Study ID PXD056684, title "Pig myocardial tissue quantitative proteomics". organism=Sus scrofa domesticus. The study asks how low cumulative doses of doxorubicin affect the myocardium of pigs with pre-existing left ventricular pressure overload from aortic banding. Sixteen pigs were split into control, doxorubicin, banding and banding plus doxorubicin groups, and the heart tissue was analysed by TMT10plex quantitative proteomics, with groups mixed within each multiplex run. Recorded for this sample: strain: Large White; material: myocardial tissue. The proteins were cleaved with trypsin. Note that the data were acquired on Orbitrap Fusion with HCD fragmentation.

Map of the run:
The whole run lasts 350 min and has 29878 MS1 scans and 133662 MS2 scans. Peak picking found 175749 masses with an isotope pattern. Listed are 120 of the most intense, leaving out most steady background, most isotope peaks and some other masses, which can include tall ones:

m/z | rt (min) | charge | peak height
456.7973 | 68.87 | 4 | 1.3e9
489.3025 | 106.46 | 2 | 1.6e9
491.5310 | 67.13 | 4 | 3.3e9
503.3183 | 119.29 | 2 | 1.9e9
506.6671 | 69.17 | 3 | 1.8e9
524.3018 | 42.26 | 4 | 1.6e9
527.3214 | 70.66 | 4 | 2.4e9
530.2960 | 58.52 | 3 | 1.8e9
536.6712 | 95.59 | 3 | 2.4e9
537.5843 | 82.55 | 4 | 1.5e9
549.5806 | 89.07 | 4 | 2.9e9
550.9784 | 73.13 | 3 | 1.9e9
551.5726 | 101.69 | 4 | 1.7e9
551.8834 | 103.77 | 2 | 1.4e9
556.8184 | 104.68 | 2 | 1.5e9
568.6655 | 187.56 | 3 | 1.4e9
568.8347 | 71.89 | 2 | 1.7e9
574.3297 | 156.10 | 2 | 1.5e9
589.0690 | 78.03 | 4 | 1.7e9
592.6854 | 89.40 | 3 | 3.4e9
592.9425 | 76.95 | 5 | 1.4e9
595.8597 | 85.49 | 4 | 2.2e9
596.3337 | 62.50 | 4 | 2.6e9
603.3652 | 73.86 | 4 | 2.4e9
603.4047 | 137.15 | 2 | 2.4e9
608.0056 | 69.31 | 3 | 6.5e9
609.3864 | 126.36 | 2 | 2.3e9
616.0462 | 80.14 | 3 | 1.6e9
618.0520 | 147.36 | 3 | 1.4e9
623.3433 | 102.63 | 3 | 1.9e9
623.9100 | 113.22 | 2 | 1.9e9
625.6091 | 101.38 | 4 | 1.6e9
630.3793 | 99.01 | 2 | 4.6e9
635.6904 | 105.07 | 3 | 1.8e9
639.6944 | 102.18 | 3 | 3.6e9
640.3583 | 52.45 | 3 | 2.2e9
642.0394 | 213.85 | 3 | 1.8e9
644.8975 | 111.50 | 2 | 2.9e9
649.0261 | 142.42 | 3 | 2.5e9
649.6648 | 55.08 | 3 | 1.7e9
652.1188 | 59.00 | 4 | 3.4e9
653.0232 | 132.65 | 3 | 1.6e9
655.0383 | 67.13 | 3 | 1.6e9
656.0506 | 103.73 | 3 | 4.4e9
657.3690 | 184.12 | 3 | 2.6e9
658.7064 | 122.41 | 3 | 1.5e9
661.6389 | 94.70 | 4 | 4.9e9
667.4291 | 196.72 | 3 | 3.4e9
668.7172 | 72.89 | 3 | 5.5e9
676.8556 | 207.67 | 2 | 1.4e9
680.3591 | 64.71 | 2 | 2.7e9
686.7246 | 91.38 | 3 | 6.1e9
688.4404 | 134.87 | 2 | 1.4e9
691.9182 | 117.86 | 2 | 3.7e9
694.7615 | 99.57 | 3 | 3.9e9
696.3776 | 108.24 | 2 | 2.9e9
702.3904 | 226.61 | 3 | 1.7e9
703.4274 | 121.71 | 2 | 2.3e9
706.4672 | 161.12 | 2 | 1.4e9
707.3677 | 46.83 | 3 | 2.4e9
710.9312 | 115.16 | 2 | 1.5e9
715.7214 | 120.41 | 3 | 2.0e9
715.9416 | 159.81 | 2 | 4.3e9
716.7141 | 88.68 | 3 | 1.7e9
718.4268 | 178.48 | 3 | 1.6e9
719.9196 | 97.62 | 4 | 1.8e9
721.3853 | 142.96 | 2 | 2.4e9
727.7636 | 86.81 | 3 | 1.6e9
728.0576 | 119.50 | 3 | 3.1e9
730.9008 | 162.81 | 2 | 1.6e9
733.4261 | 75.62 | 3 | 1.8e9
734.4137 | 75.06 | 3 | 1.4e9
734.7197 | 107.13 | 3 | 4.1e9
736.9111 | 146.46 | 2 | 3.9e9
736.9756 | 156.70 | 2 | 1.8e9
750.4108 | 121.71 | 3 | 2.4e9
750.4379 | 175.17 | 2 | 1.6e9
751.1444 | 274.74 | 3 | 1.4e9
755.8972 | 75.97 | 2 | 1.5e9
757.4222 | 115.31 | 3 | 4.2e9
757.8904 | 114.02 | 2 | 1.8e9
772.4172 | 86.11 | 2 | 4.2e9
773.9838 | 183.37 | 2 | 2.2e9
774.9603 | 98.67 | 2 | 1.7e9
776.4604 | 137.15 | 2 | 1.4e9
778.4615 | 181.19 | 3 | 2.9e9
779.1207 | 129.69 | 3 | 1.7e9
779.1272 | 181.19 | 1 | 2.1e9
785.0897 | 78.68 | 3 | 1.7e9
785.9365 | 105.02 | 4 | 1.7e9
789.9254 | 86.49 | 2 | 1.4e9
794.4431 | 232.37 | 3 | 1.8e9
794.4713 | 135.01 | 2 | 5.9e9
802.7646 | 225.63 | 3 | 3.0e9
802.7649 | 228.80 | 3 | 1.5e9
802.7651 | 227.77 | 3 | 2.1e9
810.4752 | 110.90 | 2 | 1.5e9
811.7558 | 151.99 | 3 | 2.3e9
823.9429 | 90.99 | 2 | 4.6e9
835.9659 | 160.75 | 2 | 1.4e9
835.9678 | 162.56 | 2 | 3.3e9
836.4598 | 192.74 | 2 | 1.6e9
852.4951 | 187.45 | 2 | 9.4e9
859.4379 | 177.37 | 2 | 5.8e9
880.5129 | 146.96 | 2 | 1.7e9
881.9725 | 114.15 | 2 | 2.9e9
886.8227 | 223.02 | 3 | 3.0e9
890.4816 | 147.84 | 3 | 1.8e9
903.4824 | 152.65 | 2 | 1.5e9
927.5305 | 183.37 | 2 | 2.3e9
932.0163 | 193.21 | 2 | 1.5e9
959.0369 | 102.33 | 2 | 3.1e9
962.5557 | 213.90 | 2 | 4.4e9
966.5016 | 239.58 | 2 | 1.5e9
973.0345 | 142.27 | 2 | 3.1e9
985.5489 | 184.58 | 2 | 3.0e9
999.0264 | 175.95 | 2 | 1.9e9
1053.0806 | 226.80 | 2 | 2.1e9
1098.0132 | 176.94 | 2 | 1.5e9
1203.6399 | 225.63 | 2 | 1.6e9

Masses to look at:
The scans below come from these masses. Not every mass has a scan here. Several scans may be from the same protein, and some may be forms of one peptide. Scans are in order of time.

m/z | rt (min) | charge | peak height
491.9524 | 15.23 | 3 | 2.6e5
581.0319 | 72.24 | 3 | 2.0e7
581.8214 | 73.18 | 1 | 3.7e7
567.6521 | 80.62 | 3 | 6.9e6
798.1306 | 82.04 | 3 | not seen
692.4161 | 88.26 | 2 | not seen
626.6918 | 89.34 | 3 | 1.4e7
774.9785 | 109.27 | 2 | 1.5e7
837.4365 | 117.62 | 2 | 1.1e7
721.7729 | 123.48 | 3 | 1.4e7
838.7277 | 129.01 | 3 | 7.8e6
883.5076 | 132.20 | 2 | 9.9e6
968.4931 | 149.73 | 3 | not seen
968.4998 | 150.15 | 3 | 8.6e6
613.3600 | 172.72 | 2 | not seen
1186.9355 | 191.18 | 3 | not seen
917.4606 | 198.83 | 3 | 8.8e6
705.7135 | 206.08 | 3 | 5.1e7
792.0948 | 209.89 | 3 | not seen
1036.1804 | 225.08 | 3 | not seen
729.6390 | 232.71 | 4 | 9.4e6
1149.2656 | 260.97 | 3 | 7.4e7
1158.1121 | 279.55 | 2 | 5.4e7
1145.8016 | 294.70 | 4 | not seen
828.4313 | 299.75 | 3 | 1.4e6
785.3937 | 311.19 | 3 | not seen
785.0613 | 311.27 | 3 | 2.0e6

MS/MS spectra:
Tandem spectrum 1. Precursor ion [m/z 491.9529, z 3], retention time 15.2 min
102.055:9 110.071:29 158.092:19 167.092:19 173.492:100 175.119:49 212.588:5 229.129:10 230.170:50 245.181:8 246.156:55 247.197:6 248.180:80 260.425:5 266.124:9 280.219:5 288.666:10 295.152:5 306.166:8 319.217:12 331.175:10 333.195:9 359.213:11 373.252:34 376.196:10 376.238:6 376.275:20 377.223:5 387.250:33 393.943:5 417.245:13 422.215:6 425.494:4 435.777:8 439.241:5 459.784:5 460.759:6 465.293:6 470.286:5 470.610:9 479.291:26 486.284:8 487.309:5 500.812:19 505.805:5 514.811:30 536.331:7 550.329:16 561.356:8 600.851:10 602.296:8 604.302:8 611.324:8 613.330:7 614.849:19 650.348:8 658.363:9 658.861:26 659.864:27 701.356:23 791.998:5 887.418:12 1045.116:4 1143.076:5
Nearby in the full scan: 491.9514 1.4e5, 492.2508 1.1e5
Peaks accounted for: {"175.119": "y1 +R", "246.156": "y2 +A", "604.302": "y6", "701.356": "y7 +P", "887.418": "y9 +GE", "387.250": "b3 2+ +[TMT6plex]-K[TMT6plex]GE", "435.777": "b4 2+ +P", "479.291": "b5 2+ +S", "514.811": "b6 2+ +A", "550.329": "b7 2+ +A", "614.849": "b8 2+ +E", "158.092": "y1-NH3", "229.129": "y2-NH3", "470.286": "b5-H2O 2+", "505.805": "b6-H2O 2+", "102.055": "imm. E", "230.170": "intact tag"}
Best candidate: [TMT6plex]-K[TMT6plex]GEPSAAEAR
Probability: 99%
Source protein: non-specific serine/threonine protein kinase (A0A8D1NFF7)

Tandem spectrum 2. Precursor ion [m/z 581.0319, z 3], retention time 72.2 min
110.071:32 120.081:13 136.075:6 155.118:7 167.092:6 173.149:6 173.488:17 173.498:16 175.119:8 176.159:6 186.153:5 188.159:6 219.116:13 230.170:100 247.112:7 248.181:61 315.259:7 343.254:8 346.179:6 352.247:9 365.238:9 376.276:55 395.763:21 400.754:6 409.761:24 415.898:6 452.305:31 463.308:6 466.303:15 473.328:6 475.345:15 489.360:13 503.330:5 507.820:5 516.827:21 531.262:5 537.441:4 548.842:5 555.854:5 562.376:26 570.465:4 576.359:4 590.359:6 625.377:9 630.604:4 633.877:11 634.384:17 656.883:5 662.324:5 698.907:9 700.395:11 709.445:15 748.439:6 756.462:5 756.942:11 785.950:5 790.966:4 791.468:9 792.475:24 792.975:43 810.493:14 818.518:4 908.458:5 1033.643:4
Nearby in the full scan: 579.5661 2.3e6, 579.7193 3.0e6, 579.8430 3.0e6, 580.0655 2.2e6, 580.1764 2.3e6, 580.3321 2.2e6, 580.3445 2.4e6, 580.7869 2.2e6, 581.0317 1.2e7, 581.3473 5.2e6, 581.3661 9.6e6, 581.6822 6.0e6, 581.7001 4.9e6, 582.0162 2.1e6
Peaks accounted for: {"376.276": "y1 +K[TMT6plex]", "475.345": "y2 +V", "562.376": "y3 +S", "709.445": "y4 +F", "810.493": "y5 +T", "818.518": "b4", "409.761": "b4 2+", "466.303": "b5 2+ +I", "516.827": "b6 2+ +T", "590.359": "b7 2+ +F", "633.877": "b8 2+ +S", "792.475": "y5-H2O", "400.754": "b4-H2O 2+", "507.820": "b6-H2O 2+", "120.081": "imm. F", "230.170": "intact tag", "634.384": "b8 2+ M+1"}
Best candidate: [TMT6plex]-K[TMT6plex]GSSITFSVK[TMT6plex]
Probability: 99%
Source protein: non-specific serine/threonine protein kinase (A0A8D1NFF7)

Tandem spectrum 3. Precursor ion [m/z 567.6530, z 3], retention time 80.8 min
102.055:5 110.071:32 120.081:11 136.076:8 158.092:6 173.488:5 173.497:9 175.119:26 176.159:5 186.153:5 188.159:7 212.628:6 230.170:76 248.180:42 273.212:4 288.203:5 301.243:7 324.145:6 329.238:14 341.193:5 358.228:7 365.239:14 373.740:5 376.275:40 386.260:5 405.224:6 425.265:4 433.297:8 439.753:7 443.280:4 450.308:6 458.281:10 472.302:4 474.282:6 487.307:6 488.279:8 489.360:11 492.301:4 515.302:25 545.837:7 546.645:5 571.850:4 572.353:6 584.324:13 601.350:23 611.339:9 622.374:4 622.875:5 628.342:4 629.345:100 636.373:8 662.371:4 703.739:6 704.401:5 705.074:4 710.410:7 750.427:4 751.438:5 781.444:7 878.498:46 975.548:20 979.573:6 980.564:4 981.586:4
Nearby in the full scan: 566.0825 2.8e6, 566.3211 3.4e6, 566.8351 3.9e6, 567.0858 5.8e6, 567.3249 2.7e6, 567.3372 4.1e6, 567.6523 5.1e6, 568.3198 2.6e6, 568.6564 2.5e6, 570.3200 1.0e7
Peaks accounted for: {"175.119": "y1 +R", "288.203": "y2 +L", "474.282": "y3 +W", "611.339": "y4 +H", "710.410": "y5 +V", "781.444": "y6 +A", "878.498": "y7 +P", "439.753": "y7 2+", "975.548": "y8 +P", "488.279": "y8 2+", "329.238": "b1 +[TMT6plex]-V", "458.281": "b2 +E", "515.302": "b3 +G", "629.345": "b4 +N", "158.092": "y1-NH3", "301.243": "a1", "487.307": "a3", "601.350": "a4", "324.145": "HW internal", "405.224": "PAVH internal", "102.055": "imm. E", "110.071": "imm. H", "230.170": "intact tag"}
Best candidate: [TMT6plex]-VEGNPPPAVHWLR
Probability: 99%
Source protein: non-specific serine/threonine protein kinase (A0A8D1NFF7)

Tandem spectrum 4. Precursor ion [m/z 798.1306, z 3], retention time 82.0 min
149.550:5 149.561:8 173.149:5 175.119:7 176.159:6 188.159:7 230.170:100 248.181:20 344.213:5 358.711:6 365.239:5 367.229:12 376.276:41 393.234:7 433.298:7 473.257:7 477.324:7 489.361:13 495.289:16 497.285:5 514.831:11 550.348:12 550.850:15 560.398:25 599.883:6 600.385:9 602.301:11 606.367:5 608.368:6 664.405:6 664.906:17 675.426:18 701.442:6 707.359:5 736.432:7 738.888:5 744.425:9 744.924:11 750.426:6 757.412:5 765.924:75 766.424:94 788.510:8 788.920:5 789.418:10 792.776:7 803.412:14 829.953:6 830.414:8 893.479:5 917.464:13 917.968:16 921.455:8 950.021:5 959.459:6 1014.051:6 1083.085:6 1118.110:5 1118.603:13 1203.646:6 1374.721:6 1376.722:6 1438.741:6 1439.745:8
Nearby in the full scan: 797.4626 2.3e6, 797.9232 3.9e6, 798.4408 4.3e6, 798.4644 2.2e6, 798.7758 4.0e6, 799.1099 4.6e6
Peaks accounted for: {"376.276": "y1 +K[TMT6plex]", "477.324": "y2 +T", "606.367": "y3 +E", "514.831": "b5 2+", "550.348": "b6 2+ +A", "599.883": "b7 2+ +V", "664.405": "b8 2+ +E", "358.711": "y4-H2O 2+", "893.479": "y14-H2O 2+", "230.170": "intact tag", "550.850": "b6 2+ M+1", "600.385": "b7 2+ M+1", "664.906": "b8 2+ M+1"}
Best candidate: [TMT6plex]-K[TMT6plex]EQLAAVEVTEQETK[TMT6plex] as its M+2 isotope
Probability: 85%
Source protein: non-specific serine/threonine protein kinase (A0A8D1NFF7)

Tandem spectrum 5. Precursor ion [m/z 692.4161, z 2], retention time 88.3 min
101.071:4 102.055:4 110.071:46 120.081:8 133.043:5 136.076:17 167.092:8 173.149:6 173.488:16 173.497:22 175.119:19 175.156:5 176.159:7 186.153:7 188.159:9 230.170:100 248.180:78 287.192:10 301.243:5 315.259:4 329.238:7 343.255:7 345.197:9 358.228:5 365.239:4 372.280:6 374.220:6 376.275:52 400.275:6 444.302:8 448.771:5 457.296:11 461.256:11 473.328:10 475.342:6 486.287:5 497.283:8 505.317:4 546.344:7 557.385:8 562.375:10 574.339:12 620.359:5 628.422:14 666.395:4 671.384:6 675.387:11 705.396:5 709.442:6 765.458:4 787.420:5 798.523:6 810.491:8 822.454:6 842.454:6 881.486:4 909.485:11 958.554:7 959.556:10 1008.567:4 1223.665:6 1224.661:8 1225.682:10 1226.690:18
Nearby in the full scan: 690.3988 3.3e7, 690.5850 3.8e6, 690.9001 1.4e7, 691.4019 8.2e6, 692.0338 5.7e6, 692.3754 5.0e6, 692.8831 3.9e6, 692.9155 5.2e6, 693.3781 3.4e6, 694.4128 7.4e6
Against scan 2, this peptide measures about 357.26 Da lighter. Recurring here: scan 2's y1, y2, y3, y4 and y5. Moved by the same mass: that scan's b4 to 461.256 (b3 here).
Peaks accounted for: {"376.275": "y1 +K[TMT6plex]", "475.342": "y2 +V", "562.375": "y3 +S", "709.442": "y4 +F", "810.491": "y5 +T", "287.192": "b1 +[TMT6plex]-G", "374.220": "b2 +S", "461.256": "b3 +S", "574.339": "b4 +I", "675.387": "b5 +T", "822.454": "b6 +F", "909.485": "b7 +S", "546.344": "a4", "881.486": "a7", "120.081": "imm. F", "230.170": "intact tag"}
Best candidate: [TMT6plex]-GSSITFSVK[TMT6plex]
Probability: 99%
Source protein: non-specific serine/threonine protein kinase (A0A8D1NFF7)

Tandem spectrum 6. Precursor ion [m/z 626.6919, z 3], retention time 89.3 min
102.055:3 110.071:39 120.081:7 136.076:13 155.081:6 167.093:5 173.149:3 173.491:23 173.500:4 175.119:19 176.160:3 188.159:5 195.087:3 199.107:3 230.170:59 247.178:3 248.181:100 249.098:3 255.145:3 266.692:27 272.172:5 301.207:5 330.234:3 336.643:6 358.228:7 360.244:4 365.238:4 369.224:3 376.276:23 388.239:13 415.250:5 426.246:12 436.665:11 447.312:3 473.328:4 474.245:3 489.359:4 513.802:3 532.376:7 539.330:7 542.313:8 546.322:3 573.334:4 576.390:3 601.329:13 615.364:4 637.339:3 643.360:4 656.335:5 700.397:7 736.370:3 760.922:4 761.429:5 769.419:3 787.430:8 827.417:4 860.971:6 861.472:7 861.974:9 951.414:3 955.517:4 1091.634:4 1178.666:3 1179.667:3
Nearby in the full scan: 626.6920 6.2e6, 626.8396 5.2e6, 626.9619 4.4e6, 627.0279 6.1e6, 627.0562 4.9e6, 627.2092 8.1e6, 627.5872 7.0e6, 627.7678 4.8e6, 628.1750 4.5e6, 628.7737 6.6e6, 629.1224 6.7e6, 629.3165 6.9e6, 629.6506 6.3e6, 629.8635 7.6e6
Peaks accounted for: {"175.119": "y1 +R", "532.376": "y2 +K[TMT6plex]", "266.692": "y2 2+", "1091.634": "y7", "546.322": "y7 2+", "1178.666": "y8 +S", "760.922": "y11 2+ +GWV", "358.228": "b1 +[TMT6plex]-Q", "415.250": "b2 +G", "601.329": "b3 +W", "700.397": "b4 +V", "787.430": "b5 +S", "955.517": "b7 +PA", "769.419": "b5-H2O", "330.234": "a1", "573.334": "a3", "136.076": "imm. Y", "230.170": "intact tag", "761.429": "y11 2+ M+1", "1179.667": "y8 M+1"}
Best candidate: [TMT6plex]-QGWVSPAYLDK[TMT6plex]R
Probability: 99%
Source protein: non-specific serine/threonine protein kinase (A0A8D1NFF7)

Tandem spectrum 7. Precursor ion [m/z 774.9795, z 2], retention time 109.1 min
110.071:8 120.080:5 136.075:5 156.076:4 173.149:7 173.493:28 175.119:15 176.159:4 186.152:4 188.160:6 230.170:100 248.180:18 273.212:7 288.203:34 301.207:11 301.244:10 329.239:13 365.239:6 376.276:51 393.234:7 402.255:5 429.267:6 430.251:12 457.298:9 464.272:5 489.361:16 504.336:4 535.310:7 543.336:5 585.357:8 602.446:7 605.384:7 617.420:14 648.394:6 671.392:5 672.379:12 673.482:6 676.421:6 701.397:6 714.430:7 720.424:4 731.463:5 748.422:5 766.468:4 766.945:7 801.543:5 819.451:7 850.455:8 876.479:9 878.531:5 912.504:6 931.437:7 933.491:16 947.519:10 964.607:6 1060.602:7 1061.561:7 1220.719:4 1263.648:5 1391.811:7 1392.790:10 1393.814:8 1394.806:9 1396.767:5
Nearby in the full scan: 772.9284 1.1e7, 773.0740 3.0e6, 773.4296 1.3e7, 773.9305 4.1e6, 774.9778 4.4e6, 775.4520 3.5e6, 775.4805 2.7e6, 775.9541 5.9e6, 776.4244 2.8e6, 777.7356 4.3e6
Peaks accounted for: {"376.276": "y1 +K[TMT6plex]", "489.361": "y2 +L", "602.446": "y3 +L", "673.482": "y4 +A", "801.543": "y5 +Q", "964.607": "y6 +Y", "1220.719": "y8 +QQ", "329.239": "b1 +[TMT6plex]-V", "457.298": "b2 +Q", "585.357": "b3 +Q", "748.422": "b4 +Y", "876.479": "b5 +Q", "947.519": "b6 +A", "1060.602": "b7 +L", "301.244": "a1", "720.424": "a4", "766.468": "precursor-NH3 2+", "136.075": "imm. Y", "230.170": "intact tag"}
Best candidate: [TMT6plex]-VQQYQALLK[TMT6plex]
Probability: 99%
Source protein: non-specific serine/threonine protein kinase (A0A8D1NFF7)

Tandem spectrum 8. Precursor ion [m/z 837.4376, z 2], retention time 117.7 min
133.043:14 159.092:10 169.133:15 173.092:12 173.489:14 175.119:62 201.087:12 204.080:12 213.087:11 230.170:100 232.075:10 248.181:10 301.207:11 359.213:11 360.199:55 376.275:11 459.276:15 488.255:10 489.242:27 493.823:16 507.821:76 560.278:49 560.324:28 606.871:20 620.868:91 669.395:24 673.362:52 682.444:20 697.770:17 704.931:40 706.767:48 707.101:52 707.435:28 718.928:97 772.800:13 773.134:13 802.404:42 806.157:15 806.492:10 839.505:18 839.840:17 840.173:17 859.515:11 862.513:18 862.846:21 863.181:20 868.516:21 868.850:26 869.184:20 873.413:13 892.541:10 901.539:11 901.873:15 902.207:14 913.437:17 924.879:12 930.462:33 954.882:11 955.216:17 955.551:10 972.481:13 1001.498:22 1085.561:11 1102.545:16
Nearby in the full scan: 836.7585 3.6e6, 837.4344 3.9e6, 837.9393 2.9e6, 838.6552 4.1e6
Peaks accounted for: {"175.119": "y1 +R", "359.213": "b1 +[TMT6plex]-E", "488.255": "b2 +E", "873.413": "b6", "972.481": "b7 +V", "1085.561": "b8 +L", "159.092": "imm. W", "230.170": "intact tag"}
Best candidate: [TMT6plex]-EEAEQGVLWIDR
Probability: 90%
Source protein: non-specific serine/threonine protein kinase (A0A8D1NFF7)

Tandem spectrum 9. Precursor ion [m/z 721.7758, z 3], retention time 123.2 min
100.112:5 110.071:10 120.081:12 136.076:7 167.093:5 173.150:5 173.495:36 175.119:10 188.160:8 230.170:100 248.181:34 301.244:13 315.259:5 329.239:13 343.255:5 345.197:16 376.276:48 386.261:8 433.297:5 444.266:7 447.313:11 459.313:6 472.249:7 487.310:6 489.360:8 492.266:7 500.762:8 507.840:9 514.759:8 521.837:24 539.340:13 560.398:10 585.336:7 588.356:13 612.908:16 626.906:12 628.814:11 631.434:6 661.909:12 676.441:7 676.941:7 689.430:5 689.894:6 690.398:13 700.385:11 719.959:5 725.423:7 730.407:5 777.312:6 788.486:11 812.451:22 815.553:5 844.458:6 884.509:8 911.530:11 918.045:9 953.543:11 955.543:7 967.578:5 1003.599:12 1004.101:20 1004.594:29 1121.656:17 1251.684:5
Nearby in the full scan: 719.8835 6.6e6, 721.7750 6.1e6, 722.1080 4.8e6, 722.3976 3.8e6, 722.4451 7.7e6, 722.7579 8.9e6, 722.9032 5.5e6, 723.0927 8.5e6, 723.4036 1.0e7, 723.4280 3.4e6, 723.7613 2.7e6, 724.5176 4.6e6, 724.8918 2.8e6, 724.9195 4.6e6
Peaks accounted for: {"376.276": "y1 +K[TMT6plex]", "539.340": "y2 +Y", "725.423": "y3 +W", "812.451": "y4 +S", "1121.656": "y7 +PIV", "788.486": "y9 2+ +PK[TMT6plex]", "918.045": "y12 2+ +TGT", "329.239": "b1 +[TMT6plex]-V", "487.310": "b3 +TG", "588.356": "b4 +T", "521.837": "b6 2+ +PK[TMT6plex]", "626.906": "b8 2+ +PI", "676.441": "b9 2+ +V", "719.959": "b10 2+ +S", "301.244": "a1", "459.313": "a3", "136.076": "imm. Y", "230.170": "intact tag", "676.941": "b9 2+ M+1"}
Best candidate: [TMT6plex]-VTGTPK[TMT6plex]PIVSWYK[TMT6plex]
Probability: 99%
Source protein: non-specific serine/threonine protein kinase (A0A8D1NFF7)
Probable second peptide in the scan: [TMT6plex]-DVNAAIAAIK[TMT6plex], charge 2, m/z 722.45; its peaks: b2 444.266, y2 489.360, y3 560.398, y4 631.434, b5 700.385, y6 815.553, b7 884.509, b8 955.543

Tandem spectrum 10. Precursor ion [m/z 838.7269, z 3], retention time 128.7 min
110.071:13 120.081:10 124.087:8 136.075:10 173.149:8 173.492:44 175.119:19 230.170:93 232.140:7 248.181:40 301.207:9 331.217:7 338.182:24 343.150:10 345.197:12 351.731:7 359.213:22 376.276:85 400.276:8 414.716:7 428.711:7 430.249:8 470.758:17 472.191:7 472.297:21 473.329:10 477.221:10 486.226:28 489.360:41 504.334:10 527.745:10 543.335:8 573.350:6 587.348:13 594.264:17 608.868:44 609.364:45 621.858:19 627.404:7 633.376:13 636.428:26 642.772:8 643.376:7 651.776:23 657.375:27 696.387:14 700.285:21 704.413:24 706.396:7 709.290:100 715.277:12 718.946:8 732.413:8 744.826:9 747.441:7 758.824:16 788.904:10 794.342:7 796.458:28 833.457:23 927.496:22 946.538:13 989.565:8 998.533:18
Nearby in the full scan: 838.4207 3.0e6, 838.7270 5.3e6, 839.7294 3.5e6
Peaks accounted for: {"376.276": "y1 +K[TMT6plex]", "489.360": "y2 +I", "636.428": "y3 +F", "796.458": "y4 +C[Carbamidomethyl]", "927.496": "y5 +M", "998.533": "y6 +A", "359.213": "b1 +[TMT6plex]-E", "472.297": "b2 +L", "696.387": "b4 +HS", "428.711": "b5 2+ +C[Carbamidomethyl]", "486.226": "b6 2+ +D", "594.264": "b8 2+ +TD", "651.776": "b9 2+ +D", "709.290": "b10 2+ +D", "758.824": "b11 2+ +V", "794.342": "b12 2+ +A", "477.221": "b6-H2O 2+", "527.745": "b7-H2O 2+", "642.772": "b9-H2O 2+", "700.285": "b10-H2O 2+", "331.217": "a1", "338.182": "LHS internal", "110.071": "imm. H", "120.081": "imm. F", "230.170": "intact tag"}
Best candidate: [TMT6plex]-ELHSC[Carbamidomethyl]DTDDDVAMC[Carbamidomethyl]FIK[TMT6plex]
Probability: 99%
Source protein: non-specific serine/threonine protein kinase (A0A8D1NFF7)

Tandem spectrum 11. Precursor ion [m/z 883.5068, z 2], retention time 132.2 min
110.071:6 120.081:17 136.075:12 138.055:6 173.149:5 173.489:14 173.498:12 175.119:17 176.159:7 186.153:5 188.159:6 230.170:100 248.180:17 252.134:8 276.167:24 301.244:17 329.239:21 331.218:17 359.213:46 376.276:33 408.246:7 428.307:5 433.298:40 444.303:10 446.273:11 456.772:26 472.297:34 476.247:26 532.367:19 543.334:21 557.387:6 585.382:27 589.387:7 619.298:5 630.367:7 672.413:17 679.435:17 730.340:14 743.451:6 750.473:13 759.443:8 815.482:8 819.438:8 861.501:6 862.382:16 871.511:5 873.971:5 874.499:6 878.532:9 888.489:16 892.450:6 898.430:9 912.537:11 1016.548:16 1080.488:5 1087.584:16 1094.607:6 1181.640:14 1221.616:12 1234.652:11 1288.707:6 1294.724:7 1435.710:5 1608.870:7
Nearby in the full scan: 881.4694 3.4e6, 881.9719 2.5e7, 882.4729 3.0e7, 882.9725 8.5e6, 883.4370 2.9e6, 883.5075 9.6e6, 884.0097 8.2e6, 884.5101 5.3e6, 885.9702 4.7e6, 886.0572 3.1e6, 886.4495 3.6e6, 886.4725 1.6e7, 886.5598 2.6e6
Peaks accounted for: {"376.276": "y1 +K[TMT6plex]", "433.298": "y2 +G", "532.367": "y3 +V", "679.435": "y4 +F", "750.473": "y5 +A", "878.532": "y6 +Q", "1094.607": "y8 +SE", "1181.640": "y9 +S", "1294.724": "y10 +L", "359.213": "b1 +[TMT6plex]-E", "472.297": "b2 +L", "585.382": "b3 +L", "672.413": "b4 +S", "759.443": "b5 +S", "888.489": "b6 +E", "1016.548": "b7 +Q", "1087.584": "b8 +A", "1234.652": "b9 +F", "861.501": "y6-NH3", "331.218": "a1", "444.303": "a2", "557.387": "a3", "874.499": "precursor-H2O 2+", "120.081": "imm. F", "230.170": "intact tag"}
Best candidate: [TMT6plex]-ELLSSEQAFVGK[TMT6plex]
Probability: 99%
Source protein: non-specific serine/threonine protein kinase (A0A8D1NFF7)
Probable second peptide in the scan: [TMT6plex]-VVDSLQTSLDAETR, charge 2, m/z 881.97; its peaks: y1 175.119, y2 276.167, b2 428.307, y4 476.247, b3 543.334, b4 630.367, b5 743.451, b6 871.511

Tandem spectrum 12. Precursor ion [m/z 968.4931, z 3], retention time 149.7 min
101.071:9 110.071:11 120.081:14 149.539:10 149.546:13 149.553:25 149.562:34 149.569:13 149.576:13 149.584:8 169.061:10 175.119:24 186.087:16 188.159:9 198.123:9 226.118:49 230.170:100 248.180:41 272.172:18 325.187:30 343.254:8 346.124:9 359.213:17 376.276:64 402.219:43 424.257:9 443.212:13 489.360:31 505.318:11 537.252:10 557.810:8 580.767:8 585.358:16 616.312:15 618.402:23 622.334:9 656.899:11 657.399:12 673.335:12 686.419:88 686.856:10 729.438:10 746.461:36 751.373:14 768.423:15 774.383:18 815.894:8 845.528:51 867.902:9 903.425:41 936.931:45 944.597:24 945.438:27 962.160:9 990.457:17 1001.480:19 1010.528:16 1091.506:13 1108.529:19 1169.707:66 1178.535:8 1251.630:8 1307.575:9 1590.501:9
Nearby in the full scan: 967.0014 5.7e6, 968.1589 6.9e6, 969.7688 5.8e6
Peaks accounted for: {"376.276": "y1 +K[TMT6plex]", "489.360": "y2 +L", "618.402": "y3 +E", "746.461": "y4 +Q", "845.528": "y5 +V", "944.597": "y6 +V", "1169.707": "y8 +PQ", "585.358": "y8 2+", "359.213": "b1 +[TMT6plex]-E", "616.312": "b3 +QE", "673.335": "b4 +G", "774.383": "b5 +T", "903.425": "b6 +E", "990.457": "b7 +S", "1091.506": "b8 +T", "1178.535": "b9 +S", "1307.575": "b10 +E", "729.438": "y4-NH3", "325.187": "PQV internal", "346.124": "SEE internal", "424.257": "PQVV internal", "101.071": "imm. Q", "230.170": "intact tag"}
Best candidate: [TMT6plex]-EQEGTESTSEEGQLPQVVQELK[TMT6plex]
Probability: 90%
Source protein: non-specific serine/threonine protein kinase (A0A8D1NFF7)

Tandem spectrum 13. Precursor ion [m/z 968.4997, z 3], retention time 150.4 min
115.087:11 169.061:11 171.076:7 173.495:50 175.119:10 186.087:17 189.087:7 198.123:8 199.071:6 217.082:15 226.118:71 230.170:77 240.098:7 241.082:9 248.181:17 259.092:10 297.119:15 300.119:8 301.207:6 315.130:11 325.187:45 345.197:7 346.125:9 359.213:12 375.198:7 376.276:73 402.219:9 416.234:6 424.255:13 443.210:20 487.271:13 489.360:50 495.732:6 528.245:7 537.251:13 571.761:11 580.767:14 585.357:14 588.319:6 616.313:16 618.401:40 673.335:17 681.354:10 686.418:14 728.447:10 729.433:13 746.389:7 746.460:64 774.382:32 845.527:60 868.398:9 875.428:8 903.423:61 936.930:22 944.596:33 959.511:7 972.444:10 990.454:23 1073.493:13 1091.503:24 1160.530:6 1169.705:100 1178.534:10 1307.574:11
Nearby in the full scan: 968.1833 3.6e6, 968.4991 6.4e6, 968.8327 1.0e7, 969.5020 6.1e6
Same precursor as scan 12. Shared peaks include that scan's y1, y2, y3, y4, y5, y6, y8 and y8 2+.
Peaks accounted for: {"376.276": "y1 +K[TMT6plex]", "489.360": "y2 +L", "618.401": "y3 +E", "746.460": "y4 +Q", "845.527": "y5 +V", "944.596": "y6 +V", "1169.705": "y8 +PQ", "585.357": "y8 2+", "359.213": "b1 +[TMT6plex]-E", "487.271": "b2 +Q", "616.313": "b3 +E", "673.335": "b4 +G", "774.382": "b5 +T", "903.423": "b6 +E", "990.454": "b7 +S", "1091.503": "b8 +T", "1178.534": "b9 +S", "1307.574": "b10 +E", "728.447": "y4-H2O", "729.433": "y4-NH3", "972.444": "b7-H2O", "1073.493": "b8-H2O", "1160.530": "b9-H2O", "588.319": "a3", "746.389": "a5", "875.428": "a6", "171.076": "ST-H2O internal", "186.087": "GQ internal", "189.087": "ST internal", "198.123": "PQ-CO internal", "199.071": "ES-H2O internal", "217.082": "ES internal", "226.118": "PQ internal", "241.082": "EE-H2O internal", "259.092": "EE internal", "297.119": "QEG-H2O internal", "315.130": "QEG internal", "325.187": "PQV internal", "346.125": "SEE internal", "424.255": "PQVV internal", "681.354": "PQVVQE internal", "230.170": "intact tag"}
Best candidate: [TMT6plex]-EQEGTESTSEEGQLPQVVQELK[TMT6plex]
Probability: 99%
Source protein: non-specific serine/threonine protein kinase (A0A8D1NFF7)

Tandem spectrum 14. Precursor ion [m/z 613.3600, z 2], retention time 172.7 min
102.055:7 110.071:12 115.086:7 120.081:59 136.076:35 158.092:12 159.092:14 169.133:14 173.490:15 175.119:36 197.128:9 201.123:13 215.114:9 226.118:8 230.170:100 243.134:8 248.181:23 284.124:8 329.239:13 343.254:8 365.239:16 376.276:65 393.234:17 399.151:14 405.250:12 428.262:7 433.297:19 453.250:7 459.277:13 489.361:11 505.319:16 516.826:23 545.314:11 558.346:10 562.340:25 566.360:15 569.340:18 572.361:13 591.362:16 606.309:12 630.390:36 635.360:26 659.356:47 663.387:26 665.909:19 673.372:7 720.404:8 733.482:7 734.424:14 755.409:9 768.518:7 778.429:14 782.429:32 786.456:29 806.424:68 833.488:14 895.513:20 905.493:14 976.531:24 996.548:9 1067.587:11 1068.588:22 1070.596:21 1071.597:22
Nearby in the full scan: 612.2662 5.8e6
Peaks accounted for: {"175.119": "y1 +R", "591.362": "y5", "720.404": "y6 +E", "833.488": "y7 +L", "393.234": "b1 +[TMT6plex]-Y", "635.360": "b3 +LE", "782.429": "b4 +F", "895.513": "b5 +L", "158.092": "y1-NH3", "215.114": "y2-NH3", "365.239": "a1", "102.055": "imm. E", "120.081": "imm. F", "136.076": "imm. Y", "230.170": "intact tag"}
Best candidate: [TMT6plex]-YLEFLVGR
Probability: 99%
Source protein: non-specific serine/threonine protein kinase (A0A8D1NFF7)

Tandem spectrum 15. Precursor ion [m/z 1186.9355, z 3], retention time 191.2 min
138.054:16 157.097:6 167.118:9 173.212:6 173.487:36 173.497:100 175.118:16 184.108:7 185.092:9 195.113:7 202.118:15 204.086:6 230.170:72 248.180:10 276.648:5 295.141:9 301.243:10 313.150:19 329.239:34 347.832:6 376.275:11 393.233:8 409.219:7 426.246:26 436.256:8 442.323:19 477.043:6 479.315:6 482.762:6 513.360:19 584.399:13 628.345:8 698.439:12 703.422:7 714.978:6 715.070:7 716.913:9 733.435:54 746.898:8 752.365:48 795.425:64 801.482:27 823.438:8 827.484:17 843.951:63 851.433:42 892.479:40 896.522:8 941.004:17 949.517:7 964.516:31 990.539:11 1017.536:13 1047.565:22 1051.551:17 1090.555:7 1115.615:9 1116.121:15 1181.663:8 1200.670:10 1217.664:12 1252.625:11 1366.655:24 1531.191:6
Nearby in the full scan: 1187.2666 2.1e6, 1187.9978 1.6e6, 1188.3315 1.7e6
Peaks accounted for: {"175.118": "y1 +R", "202.118": "y3 2+ +VE", "628.345": "y5 +QP", "1017.536": "y8 +FLE", "746.898": "y12 2+", "795.425": "y13 2+ +P", "843.951": "y14 2+ +P", "892.479": "y15 2+ +P", "941.004": "y16 2+ +P", "393.233": "b1 +[TMT6plex]-Y", "752.365": "b4 +TEE", "851.433": "b5 +V", "964.516": "b6 +L", "1051.551": "b7 +S", "1366.655": "b10 +AED", "823.438": "a5", "295.141": "PSQ-H2O internal", "313.150": "PSQ internal", "436.256": "PPLQ internal", "230.170": "intact tag"}
Best candidate: [TMT6plex]-YTEEVLSAEDPSQPPPPPLQHFLEQPVER
Probability: 99%
Source protein: non-specific serine/threonine protein kinase (A0A8D1NFF7)
Probable second peptide in the scan: [TMT6plex]-VLAANEYGIGLPAETTEPVK[TMT6plex]VSEPPLPPGR, charge 3, m/z 1187.33; its peaks: y4 426.246, b2 442.323, b3 513.360, b4 584.399, b5 698.439, y7 733.435, b6 827.484, b7 990.539, b8 1047.565, b10 1217.664

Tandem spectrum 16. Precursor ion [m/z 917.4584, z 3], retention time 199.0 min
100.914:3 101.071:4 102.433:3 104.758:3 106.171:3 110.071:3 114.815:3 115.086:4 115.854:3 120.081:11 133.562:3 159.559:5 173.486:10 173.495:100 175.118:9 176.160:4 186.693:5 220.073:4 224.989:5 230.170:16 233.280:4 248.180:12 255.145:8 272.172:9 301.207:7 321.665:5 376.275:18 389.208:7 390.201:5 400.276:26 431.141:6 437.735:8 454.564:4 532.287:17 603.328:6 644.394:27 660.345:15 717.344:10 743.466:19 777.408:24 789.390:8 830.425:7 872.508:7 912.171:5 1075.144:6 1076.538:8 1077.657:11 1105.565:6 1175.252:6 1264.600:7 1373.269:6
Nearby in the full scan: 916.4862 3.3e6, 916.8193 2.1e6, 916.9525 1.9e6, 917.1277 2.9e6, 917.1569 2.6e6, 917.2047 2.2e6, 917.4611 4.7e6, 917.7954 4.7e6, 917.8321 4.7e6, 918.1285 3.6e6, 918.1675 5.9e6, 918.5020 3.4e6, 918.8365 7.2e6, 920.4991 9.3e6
Peaks accounted for: {"175.118": "y1 +R", "272.172": "y2 +P", "532.287": "y4 +PY", "603.328": "y5 +A", "660.345": "y6 +G", "789.390": "y7 +E", "1264.600": "y11", "301.207": "b1 +[TMT6plex]-A", "400.276": "b2 +V", "644.394": "b4 +PF", "743.466": "b5 +V", "872.508": "b6 +E", "255.145": "y2-NH3", "431.141": "EGED internal", "101.071": "imm. Q", "120.081": "imm. F", "230.170": "intact tag"}
Best candidate: [TMT6plex]-AVPFVEGEDAQITC[Carbamidomethyl]TIEGAPYPR as its M+1 isotope
Probability: 95%
Not ruled out: [TMT6plex]-AVPFVEGEDAQ[Deamidated]ITC[Carbamidomethyl]TIEGAPYPR, 5%
Either deamidation, or the instrument picked a heavier isotope.
Source protein: non-specific serine/threonine protein kinase (A0A8D1NFF7)

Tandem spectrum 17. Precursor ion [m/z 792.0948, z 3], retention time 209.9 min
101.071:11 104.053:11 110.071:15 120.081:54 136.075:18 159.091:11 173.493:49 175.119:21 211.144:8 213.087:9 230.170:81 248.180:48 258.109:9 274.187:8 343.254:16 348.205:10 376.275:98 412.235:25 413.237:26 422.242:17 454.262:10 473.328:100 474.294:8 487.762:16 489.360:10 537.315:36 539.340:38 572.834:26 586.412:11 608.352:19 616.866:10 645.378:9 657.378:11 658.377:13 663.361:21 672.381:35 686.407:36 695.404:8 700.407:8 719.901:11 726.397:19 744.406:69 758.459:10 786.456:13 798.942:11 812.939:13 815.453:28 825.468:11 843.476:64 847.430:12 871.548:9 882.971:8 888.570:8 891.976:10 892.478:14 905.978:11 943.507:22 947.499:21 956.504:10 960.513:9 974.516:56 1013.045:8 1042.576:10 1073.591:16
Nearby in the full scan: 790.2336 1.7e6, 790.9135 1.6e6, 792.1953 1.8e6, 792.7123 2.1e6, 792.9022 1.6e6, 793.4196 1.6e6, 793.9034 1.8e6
Peaks accounted for: {"376.275": "y1 +K[TMT6plex]", "539.340": "y2 +Y", "686.407": "y3 +F", "815.453": "y4 +E", "943.507": "y5 +Q", "1042.576": "y6 +V", "657.378": "b4", "744.406": "b5 +S", "843.476": "b6 +V", "974.516": "b7 +M", "1073.591": "b8 +V", "726.397": "b5-H2O", "825.468": "b6-H2O", "956.504": "b7-H2O", "101.071": "imm. Q", "104.053": "imm. M", "120.081": "imm. F", "136.075": "imm. Y", "230.170": "intact tag"}
Best candidate: [TMT6plex]-VQAESVMVSTAVQEFYK[TMT6plex]
Probability: 99%
Source protein: non-specific serine/threonine protein kinase (A0A8D1NFF7)

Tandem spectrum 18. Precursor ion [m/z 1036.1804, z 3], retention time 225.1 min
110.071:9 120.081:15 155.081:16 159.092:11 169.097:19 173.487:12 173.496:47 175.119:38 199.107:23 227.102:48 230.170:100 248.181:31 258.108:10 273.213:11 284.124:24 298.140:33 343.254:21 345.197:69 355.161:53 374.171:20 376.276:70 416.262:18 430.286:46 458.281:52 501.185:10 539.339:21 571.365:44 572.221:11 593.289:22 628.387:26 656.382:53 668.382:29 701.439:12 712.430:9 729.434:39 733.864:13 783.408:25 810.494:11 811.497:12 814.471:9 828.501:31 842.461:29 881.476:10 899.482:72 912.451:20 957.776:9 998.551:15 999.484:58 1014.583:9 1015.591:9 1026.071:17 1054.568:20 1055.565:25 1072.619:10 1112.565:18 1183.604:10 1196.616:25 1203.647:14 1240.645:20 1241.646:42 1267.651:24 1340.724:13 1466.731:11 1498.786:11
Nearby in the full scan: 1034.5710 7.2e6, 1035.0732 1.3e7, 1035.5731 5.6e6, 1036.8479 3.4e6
Peaks accounted for: {"376.276": "y1 +K[TMT6plex]", "539.339": "y2 +Y", "668.382": "y3 +E", "783.408": "y4 +D", "912.451": "y5 +E", "999.484": "y6 +S", "1112.565": "y7 +L", "1183.604": "y8 +A", "1466.731": "y11 +PGE", "733.864": "y11 2+", "343.254": "b1 +[TMT6plex]-L", "430.286": "b2 +S", "656.382": "b4 +PE", "842.461": "b5 +W", "899.482": "b6 +G", "1196.616": "b9 +PAE", "1267.651": "b10 +A", "881.476": "b6-H2O", "628.387": "a4", "814.471": "a5", "258.108": "GEA internal", "284.124": "PGE internal", "298.140": "PAE internal", "355.161": "GPAE internal", "374.171": "PEF internal", "120.081": "imm. F", "159.092": "imm. W", "230.170": "intact tag"}
Best candidate: [TMT6plex]-LSPEWGPAEAPEFPGEALSEDEYK[TMT6plex]
Probability: 99%
Source protein: non-specific serine/threonine protein kinase (A0A8D1NFF7)

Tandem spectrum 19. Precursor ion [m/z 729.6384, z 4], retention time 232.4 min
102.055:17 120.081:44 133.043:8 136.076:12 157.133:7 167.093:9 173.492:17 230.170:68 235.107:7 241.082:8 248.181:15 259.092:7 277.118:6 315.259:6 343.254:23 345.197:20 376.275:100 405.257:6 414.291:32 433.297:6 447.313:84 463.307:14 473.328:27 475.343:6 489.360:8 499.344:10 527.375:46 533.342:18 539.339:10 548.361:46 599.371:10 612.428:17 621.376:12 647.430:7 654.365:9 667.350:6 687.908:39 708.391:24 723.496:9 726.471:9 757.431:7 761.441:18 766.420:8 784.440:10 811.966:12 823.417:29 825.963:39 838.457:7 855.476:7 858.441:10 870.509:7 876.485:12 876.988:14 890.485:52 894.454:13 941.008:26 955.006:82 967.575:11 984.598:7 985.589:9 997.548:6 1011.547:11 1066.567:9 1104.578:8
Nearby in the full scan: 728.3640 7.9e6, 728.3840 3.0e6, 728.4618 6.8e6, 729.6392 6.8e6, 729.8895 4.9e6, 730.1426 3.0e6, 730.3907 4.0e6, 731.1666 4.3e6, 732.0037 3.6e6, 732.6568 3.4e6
Peaks accounted for: {"376.275": "y1 +K[TMT6plex]", "447.313": "y2 +A", "548.361": "y3 +T", "708.391": "y4 +C[Carbamidomethyl]", "823.417": "y5 +D", "894.454": "y6 +A", "858.441": "y20 3+", "343.254": "b1 +[TMT6plex]-L", "414.291": "b2 +A", "527.375": "b3 +L", "723.496": "b5 +PV", "533.342": "b7 2+ +WR", "687.908": "b10 2+ +PPD", "761.441": "b11 2+ +F", "825.963": "b12 2+ +E", "890.485": "b13 2+ +E", "955.006": "b14 2+ +E", "1011.547": "b15 2+ +L", "1104.578": "b17 2+ +AD", "315.259": "a1", "241.082": "EE-H2O internal", "259.092": "EE internal", "277.118": "FE internal", "102.055": "imm. E", "120.081": "imm. F", "133.043": "imm. C(cam)", "230.170": "intact tag"}
Best candidate: [TMT6plex]-LALPVWRPPDFEEELADC[Carbamidomethyl]TAK[TMT6plex]
Probability: 99%
Source protein: non-specific serine/threonine protein kinase (A0A8D1NFF7)

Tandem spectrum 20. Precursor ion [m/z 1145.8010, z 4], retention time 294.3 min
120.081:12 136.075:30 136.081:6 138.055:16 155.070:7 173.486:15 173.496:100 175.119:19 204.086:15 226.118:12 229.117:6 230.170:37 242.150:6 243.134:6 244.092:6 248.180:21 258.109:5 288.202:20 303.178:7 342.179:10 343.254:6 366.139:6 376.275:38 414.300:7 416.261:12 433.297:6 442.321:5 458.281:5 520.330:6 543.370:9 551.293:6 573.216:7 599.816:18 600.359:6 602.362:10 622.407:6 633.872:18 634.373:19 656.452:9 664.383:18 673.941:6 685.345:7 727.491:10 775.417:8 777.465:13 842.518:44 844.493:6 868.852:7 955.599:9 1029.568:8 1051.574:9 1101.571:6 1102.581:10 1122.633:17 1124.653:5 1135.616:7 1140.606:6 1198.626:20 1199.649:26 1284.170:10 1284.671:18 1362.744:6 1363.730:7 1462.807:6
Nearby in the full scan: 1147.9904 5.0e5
Peaks accounted for: {"175.119": "y1 +R", "303.178": "y2 +Q", "416.261": "y3 +L", "602.362": "y5 +SV", "844.493": "y7 +EI", "1101.571": "y9 +PC[Carbamidomethyl]", "551.293": "y9 2+", "1198.626": "y10 +P", "599.816": "y10 2+", "442.321": "b2 +[TMT6plex]-VL", "543.370": "b3 +T", "656.452": "b4 +L", "727.491": "b5 +A", "842.518": "b6 +D", "955.599": "b7 +L", "1362.744": "b10 +EDY", "573.216": "PSASDD internal", "120.081": "imm. F", "136.075": "imm. Y", "230.170": "intact tag", "1102.581": "y9 M+1"}
Best candidate: [TMT6plex]-VLTLADLEDYVPQEGETFGC[Carbamidomethyl]SGPTPSASDDPPC[Carbamidomethyl]EISVLQR as its M+1 isotope
Probability: 90%
Source protein: non-specific serine/threonine protein kinase (A0A8D1NFF7)

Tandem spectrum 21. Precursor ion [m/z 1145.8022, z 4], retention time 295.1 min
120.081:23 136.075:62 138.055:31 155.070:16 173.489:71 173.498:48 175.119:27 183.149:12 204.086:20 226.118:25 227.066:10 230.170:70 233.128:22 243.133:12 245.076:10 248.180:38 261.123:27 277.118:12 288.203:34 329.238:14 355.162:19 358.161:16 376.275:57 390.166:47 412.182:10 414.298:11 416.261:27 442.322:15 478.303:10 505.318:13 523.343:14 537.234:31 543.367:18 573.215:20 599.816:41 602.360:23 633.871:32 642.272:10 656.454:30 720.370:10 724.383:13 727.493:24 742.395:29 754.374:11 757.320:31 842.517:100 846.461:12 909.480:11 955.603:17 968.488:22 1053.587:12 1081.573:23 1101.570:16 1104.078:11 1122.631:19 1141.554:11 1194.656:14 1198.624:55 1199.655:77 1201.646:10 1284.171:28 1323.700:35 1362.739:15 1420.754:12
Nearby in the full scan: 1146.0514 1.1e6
Peaks accounted for: {"175.119": "y1 +R", "416.261": "y3 +LQ", "602.360": "y5 +SV", "1101.570": "y9", "1198.624": "y10 +P", "599.816": "y10 2+", "329.238": "b1 +[TMT6plex]-V", "442.322": "b2 +L", "543.367": "b3 +T", "656.454": "b4 +L", "727.493": "b5 +A", "842.517": "b6 +D", "955.603": "b7 +L", "1362.739": "b10 +EDY", "355.162": "PQE internal", "358.161": "DLE internal", "412.182": "PQEG internal", "573.215": "PSASDD internal", "642.272": "PQEGET internal", "120.081": "imm. F", "136.075": "imm. Y", "230.170": "intact tag"}
Best candidate: [TMT6plex]-VLTLADLEDYVPQEGETFGC[Carbamidomethyl]SGPTPSASDDPPC[Carbamidomethyl]EISVLQR as its M+1 isotope
Probability: 90%
Source protein: non-specific serine/threonine protein kinase (A0A8D1NFF7)

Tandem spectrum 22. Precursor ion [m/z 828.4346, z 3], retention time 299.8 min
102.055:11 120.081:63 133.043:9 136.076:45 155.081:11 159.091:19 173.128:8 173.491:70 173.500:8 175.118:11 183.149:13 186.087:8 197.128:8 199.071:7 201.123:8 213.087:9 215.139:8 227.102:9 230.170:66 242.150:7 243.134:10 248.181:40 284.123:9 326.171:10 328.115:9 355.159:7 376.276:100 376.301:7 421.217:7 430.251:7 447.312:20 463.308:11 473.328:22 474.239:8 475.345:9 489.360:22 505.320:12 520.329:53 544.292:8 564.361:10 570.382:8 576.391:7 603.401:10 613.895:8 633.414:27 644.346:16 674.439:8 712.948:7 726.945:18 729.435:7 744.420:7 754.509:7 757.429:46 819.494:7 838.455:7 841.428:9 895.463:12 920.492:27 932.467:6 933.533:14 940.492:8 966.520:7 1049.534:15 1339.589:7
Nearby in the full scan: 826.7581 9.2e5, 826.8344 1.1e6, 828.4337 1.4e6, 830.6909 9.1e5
Peaks accounted for: {"376.276": "y1 +K[TMT6plex]", "463.308": "y2 +S", "520.329": "y3 +G", "633.414": "y4 +L", "819.494": "y5 +W", "933.533": "y6 +N", "474.239": "b2 +[TMT6plex]-ED", "644.346": "b4 +LG", "757.429": "b5 +L", "920.492": "b6 +Y", "1049.534": "b7 +E", "729.435": "a5", "102.055": "imm. E", "133.043": "imm. C(cam)", "136.076": "imm. Y", "159.091": "imm. W", "230.170": "intact tag"}
Best candidate: [TMT6plex]-EDLGLYEC[Carbamidomethyl]ELVNWLGSK[TMT6plex]
Probability: 99%
Source protein: non-specific serine/threonine protein kinase (A0A8D1NFF7)

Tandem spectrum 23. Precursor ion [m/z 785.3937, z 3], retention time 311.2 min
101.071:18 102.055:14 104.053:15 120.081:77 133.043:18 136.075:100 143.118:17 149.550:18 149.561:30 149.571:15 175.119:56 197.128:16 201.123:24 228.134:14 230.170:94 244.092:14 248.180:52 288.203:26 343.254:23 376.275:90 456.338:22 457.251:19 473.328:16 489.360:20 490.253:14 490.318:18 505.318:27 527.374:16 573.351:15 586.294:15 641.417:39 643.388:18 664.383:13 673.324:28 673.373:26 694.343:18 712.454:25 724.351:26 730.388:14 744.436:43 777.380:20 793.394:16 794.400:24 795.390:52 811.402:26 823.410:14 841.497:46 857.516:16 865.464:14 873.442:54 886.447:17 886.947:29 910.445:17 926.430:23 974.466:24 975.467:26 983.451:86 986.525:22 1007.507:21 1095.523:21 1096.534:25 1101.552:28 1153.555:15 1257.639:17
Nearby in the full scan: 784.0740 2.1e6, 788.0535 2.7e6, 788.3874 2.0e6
Peaks accounted for: {"175.119": "y1 +R", "457.251": "y4 +QGP", "586.294": "y5 +E", "673.324": "y6 +S", "873.442": "y8 +SL", "986.525": "y9 +I", "1101.552": "y10 +D", "1257.639": "y12 +GV", "490.253": "b2 +[TMT6plex]-EM", "694.343": "b4 +FG", "795.390": "b5 +T", "926.430": "b6 +M", "983.451": "b7 +G", "1096.534": "b8 +I", "1153.555": "b9 +G", "777.380": "b5-H2O", "228.134": "GIG internal", "101.071": "imm. Q", "102.055": "imm. E", "104.053": "imm. M", "120.081": "imm. F", "230.170": "intact tag"}
Best candidate: [TMT6plex]-EMFGTMGIGVDISLSEQGPR as its M+1 isotope
Probability: 99%
Source protein: non-specific serine/threonine protein kinase (A0A8D1NFF7)

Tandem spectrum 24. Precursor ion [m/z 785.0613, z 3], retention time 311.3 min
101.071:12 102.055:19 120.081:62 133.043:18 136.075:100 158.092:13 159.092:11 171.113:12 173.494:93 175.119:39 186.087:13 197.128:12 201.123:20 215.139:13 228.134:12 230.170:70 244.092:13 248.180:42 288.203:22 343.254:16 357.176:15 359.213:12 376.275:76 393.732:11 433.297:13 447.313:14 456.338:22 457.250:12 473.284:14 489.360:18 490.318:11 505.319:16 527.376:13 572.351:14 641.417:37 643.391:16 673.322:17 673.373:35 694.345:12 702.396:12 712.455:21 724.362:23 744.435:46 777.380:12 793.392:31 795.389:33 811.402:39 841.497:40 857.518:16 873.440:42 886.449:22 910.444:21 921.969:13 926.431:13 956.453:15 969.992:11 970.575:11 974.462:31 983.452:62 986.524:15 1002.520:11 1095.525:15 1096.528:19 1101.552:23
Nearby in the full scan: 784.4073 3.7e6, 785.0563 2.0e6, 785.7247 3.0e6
Peaks accounted for: {"175.119": "y1 +R", "457.250": "y4 +QGP", "673.322": "y6 +SE", "873.440": "y8 +SL", "986.524": "y9 +I", "1101.552": "y10 +D", "359.213": "b1 +[TMT6plex]-E", "694.345": "b4 +MFG", "795.389": "b5 +T", "926.431": "b6 +M", "983.452": "b7 +G", "1096.528": "b8 +I", "158.092": "y1-NH3", "777.380": "b5-H2O", "228.134": "GIG internal", "101.071": "imm. Q", "102.055": "imm. E", "120.081": "imm. F", "230.170": "intact tag"}
Best candidate: [TMT6plex]-EMFGTMGIGVDISLSEQGPR
Probability: 99%
Source protein: non-specific serine/threonine protein kinase (A0A8D1NFF7)
Probable second peptide in the scan: [TMT6plex]-TTYESYLGADYITAVANLR, charge 3, m/z 784.07; its peaks: y2 288.203, y4 473.284, y5 572.351, y6 643.391, y7 744.435, b5 811.402, y8 857.518, b6 974.462

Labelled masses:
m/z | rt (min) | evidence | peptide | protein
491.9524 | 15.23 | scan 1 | [TMT6plex]-K[TMT6plex]GEPSAAEAR | non-specific serine/threonine protein kinase (A0A8D1NFF7)
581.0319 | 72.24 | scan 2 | [TMT6plex]-K[TMT6plex]GSSITFSVK[TMT6plex] | non-specific serine/threonine protein kinase (A0A8D1NFF7)
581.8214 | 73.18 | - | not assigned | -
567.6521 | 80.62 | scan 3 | [TMT6plex]-VEGNPPPAVHWLR | non-specific serine/threonine protein kinase (A0A8D1NFF7)
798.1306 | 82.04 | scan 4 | [TMT6plex]-K[TMT6plex]EQLAAVEVTEQETK[TMT6plex] as its M+2 isotope | non-specific serine/threonine protein kinase (A0A8D1NFF7)
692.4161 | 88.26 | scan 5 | [TMT6plex]-GSSITFSVK[TMT6plex] | non-specific serine/threonine protein kinase (A0A8D1NFF7)
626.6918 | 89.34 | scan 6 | [TMT6plex]-QGWVSPAYLDK[TMT6plex]R | non-specific serine/threonine protein kinase (A0A8D1NFF7)
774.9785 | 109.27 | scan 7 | [TMT6plex]-VQQYQALLK[TMT6plex] | non-specific serine/threonine protein kinase (A0A8D1NFF7)
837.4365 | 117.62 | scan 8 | [TMT6plex]-EEAEQGVLWIDR | non-specific serine/threonine protein kinase (A0A8D1NFF7)
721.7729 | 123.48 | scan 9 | [TMT6plex]-VTGTPK[TMT6plex]PIVSWYK[TMT6plex] | non-specific serine/threonine protein kinase (A0A8D1NFF7)
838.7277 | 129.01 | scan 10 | [TMT6plex]-ELHSC[Carbamidomethyl]DTDDDVAMC[Carbamidomethyl]FIK[TMT6plex] | non-specific serine/threonine protein kinase (A0A8D1NFF7)
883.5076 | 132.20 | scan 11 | [TMT6plex]-ELLSSEQAFVGK[TMT6plex] | non-specific serine/threonine protein kinase (A0A8D1NFF7)
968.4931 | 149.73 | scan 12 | [TMT6plex]-EQEGTESTSEEGQLPQVVQELK[TMT6plex] | non-specific serine/threonine protein kinase (A0A8D1NFF7)
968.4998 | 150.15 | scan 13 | [TMT6plex]-EQEGTESTSEEGQLPQVVQELK[TMT6plex] | non-specific serine/threonine protein kinase (A0A8D1NFF7)
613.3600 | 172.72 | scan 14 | [TMT6plex]-YLEFLVGR | non-specific serine/threonine protein kinase (A0A8D1NFF7)
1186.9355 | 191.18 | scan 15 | [TMT6plex]-YTEEVLSAEDPSQPPPPPLQHFLEQPVER | non-specific serine/threonine protein kinase (A0A8D1NFF7)
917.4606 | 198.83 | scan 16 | [TMT6plex]-AVPFVEGEDAQITC[Carbamidomethyl]TIEGAPYPR as its M+1 isotope | non-specific serine/threonine protein kinase (A0A8D1NFF7)
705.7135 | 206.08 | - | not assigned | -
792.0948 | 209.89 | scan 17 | [TMT6plex]-VQAESVMVSTAVQEFYK[TMT6plex] | non-specific serine/threonine protein kinase (A0A8D1NFF7)
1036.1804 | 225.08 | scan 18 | [TMT6plex]-LSPEWGPAEAPEFPGEALSEDEYK[TMT6plex] | non-specific serine/threonine protein kinase (A0A8D1NFF7)
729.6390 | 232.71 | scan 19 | [TMT6plex]-LALPVWRPPDFEEELADC[Carbamidomethyl]TAK[TMT6plex] | non-specific serine/threonine protein kinase (A0A8D1NFF7)
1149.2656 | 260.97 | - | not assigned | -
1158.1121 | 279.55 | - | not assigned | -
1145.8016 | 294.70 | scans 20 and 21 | [TMT6plex]-VLTLADLEDYVPQEGETFGC[Carbamidomethyl]SGPTPSASDDPPC[Carbamidomethyl]EISVLQR as its M+1 isotope | non-specific serine/threonine protein kinase (A0A8D1NFF7)
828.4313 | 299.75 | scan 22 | [TMT6plex]-EDLGLYEC[Carbamidomethyl]ELVNWLGSK[TMT6plex] | non-specific serine/threonine protein kinase (A0A8D1NFF7)
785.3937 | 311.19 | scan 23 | [TMT6plex]-EMFGTMGIGVDISLSEQGPR as its M+1 isotope | non-specific serine/threonine protein kinase (A0A8D1NFF7)
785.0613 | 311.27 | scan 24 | [TMT6plex]-EMFGTMGIGVDISLSEQGPR | non-specific serine/threonine protein kinase (A0A8D1NFF7)

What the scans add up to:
- Scans 1, 2, 3, 4, 5, 6, 7, 8, 9, 10, 11, 12, 13, 14, 15, 16, 17, 18, 19, 20, 21, 22, 23 and 24: 21 peptides of non-specific serine/threonine protein kinase (A0A8D1NFF7). These scans cover residues 5648-5667, 5818-5839, 5945-5979, 6068-6077, 6209-6220, 6223-6246, 6255-6266, 6312-6328, 6336-6360, 6362-6399, 6553-6573, 6584-6596, 6663-6685, 6722-6738, 6759-6773 and 6997-7036 of its 7155 residues.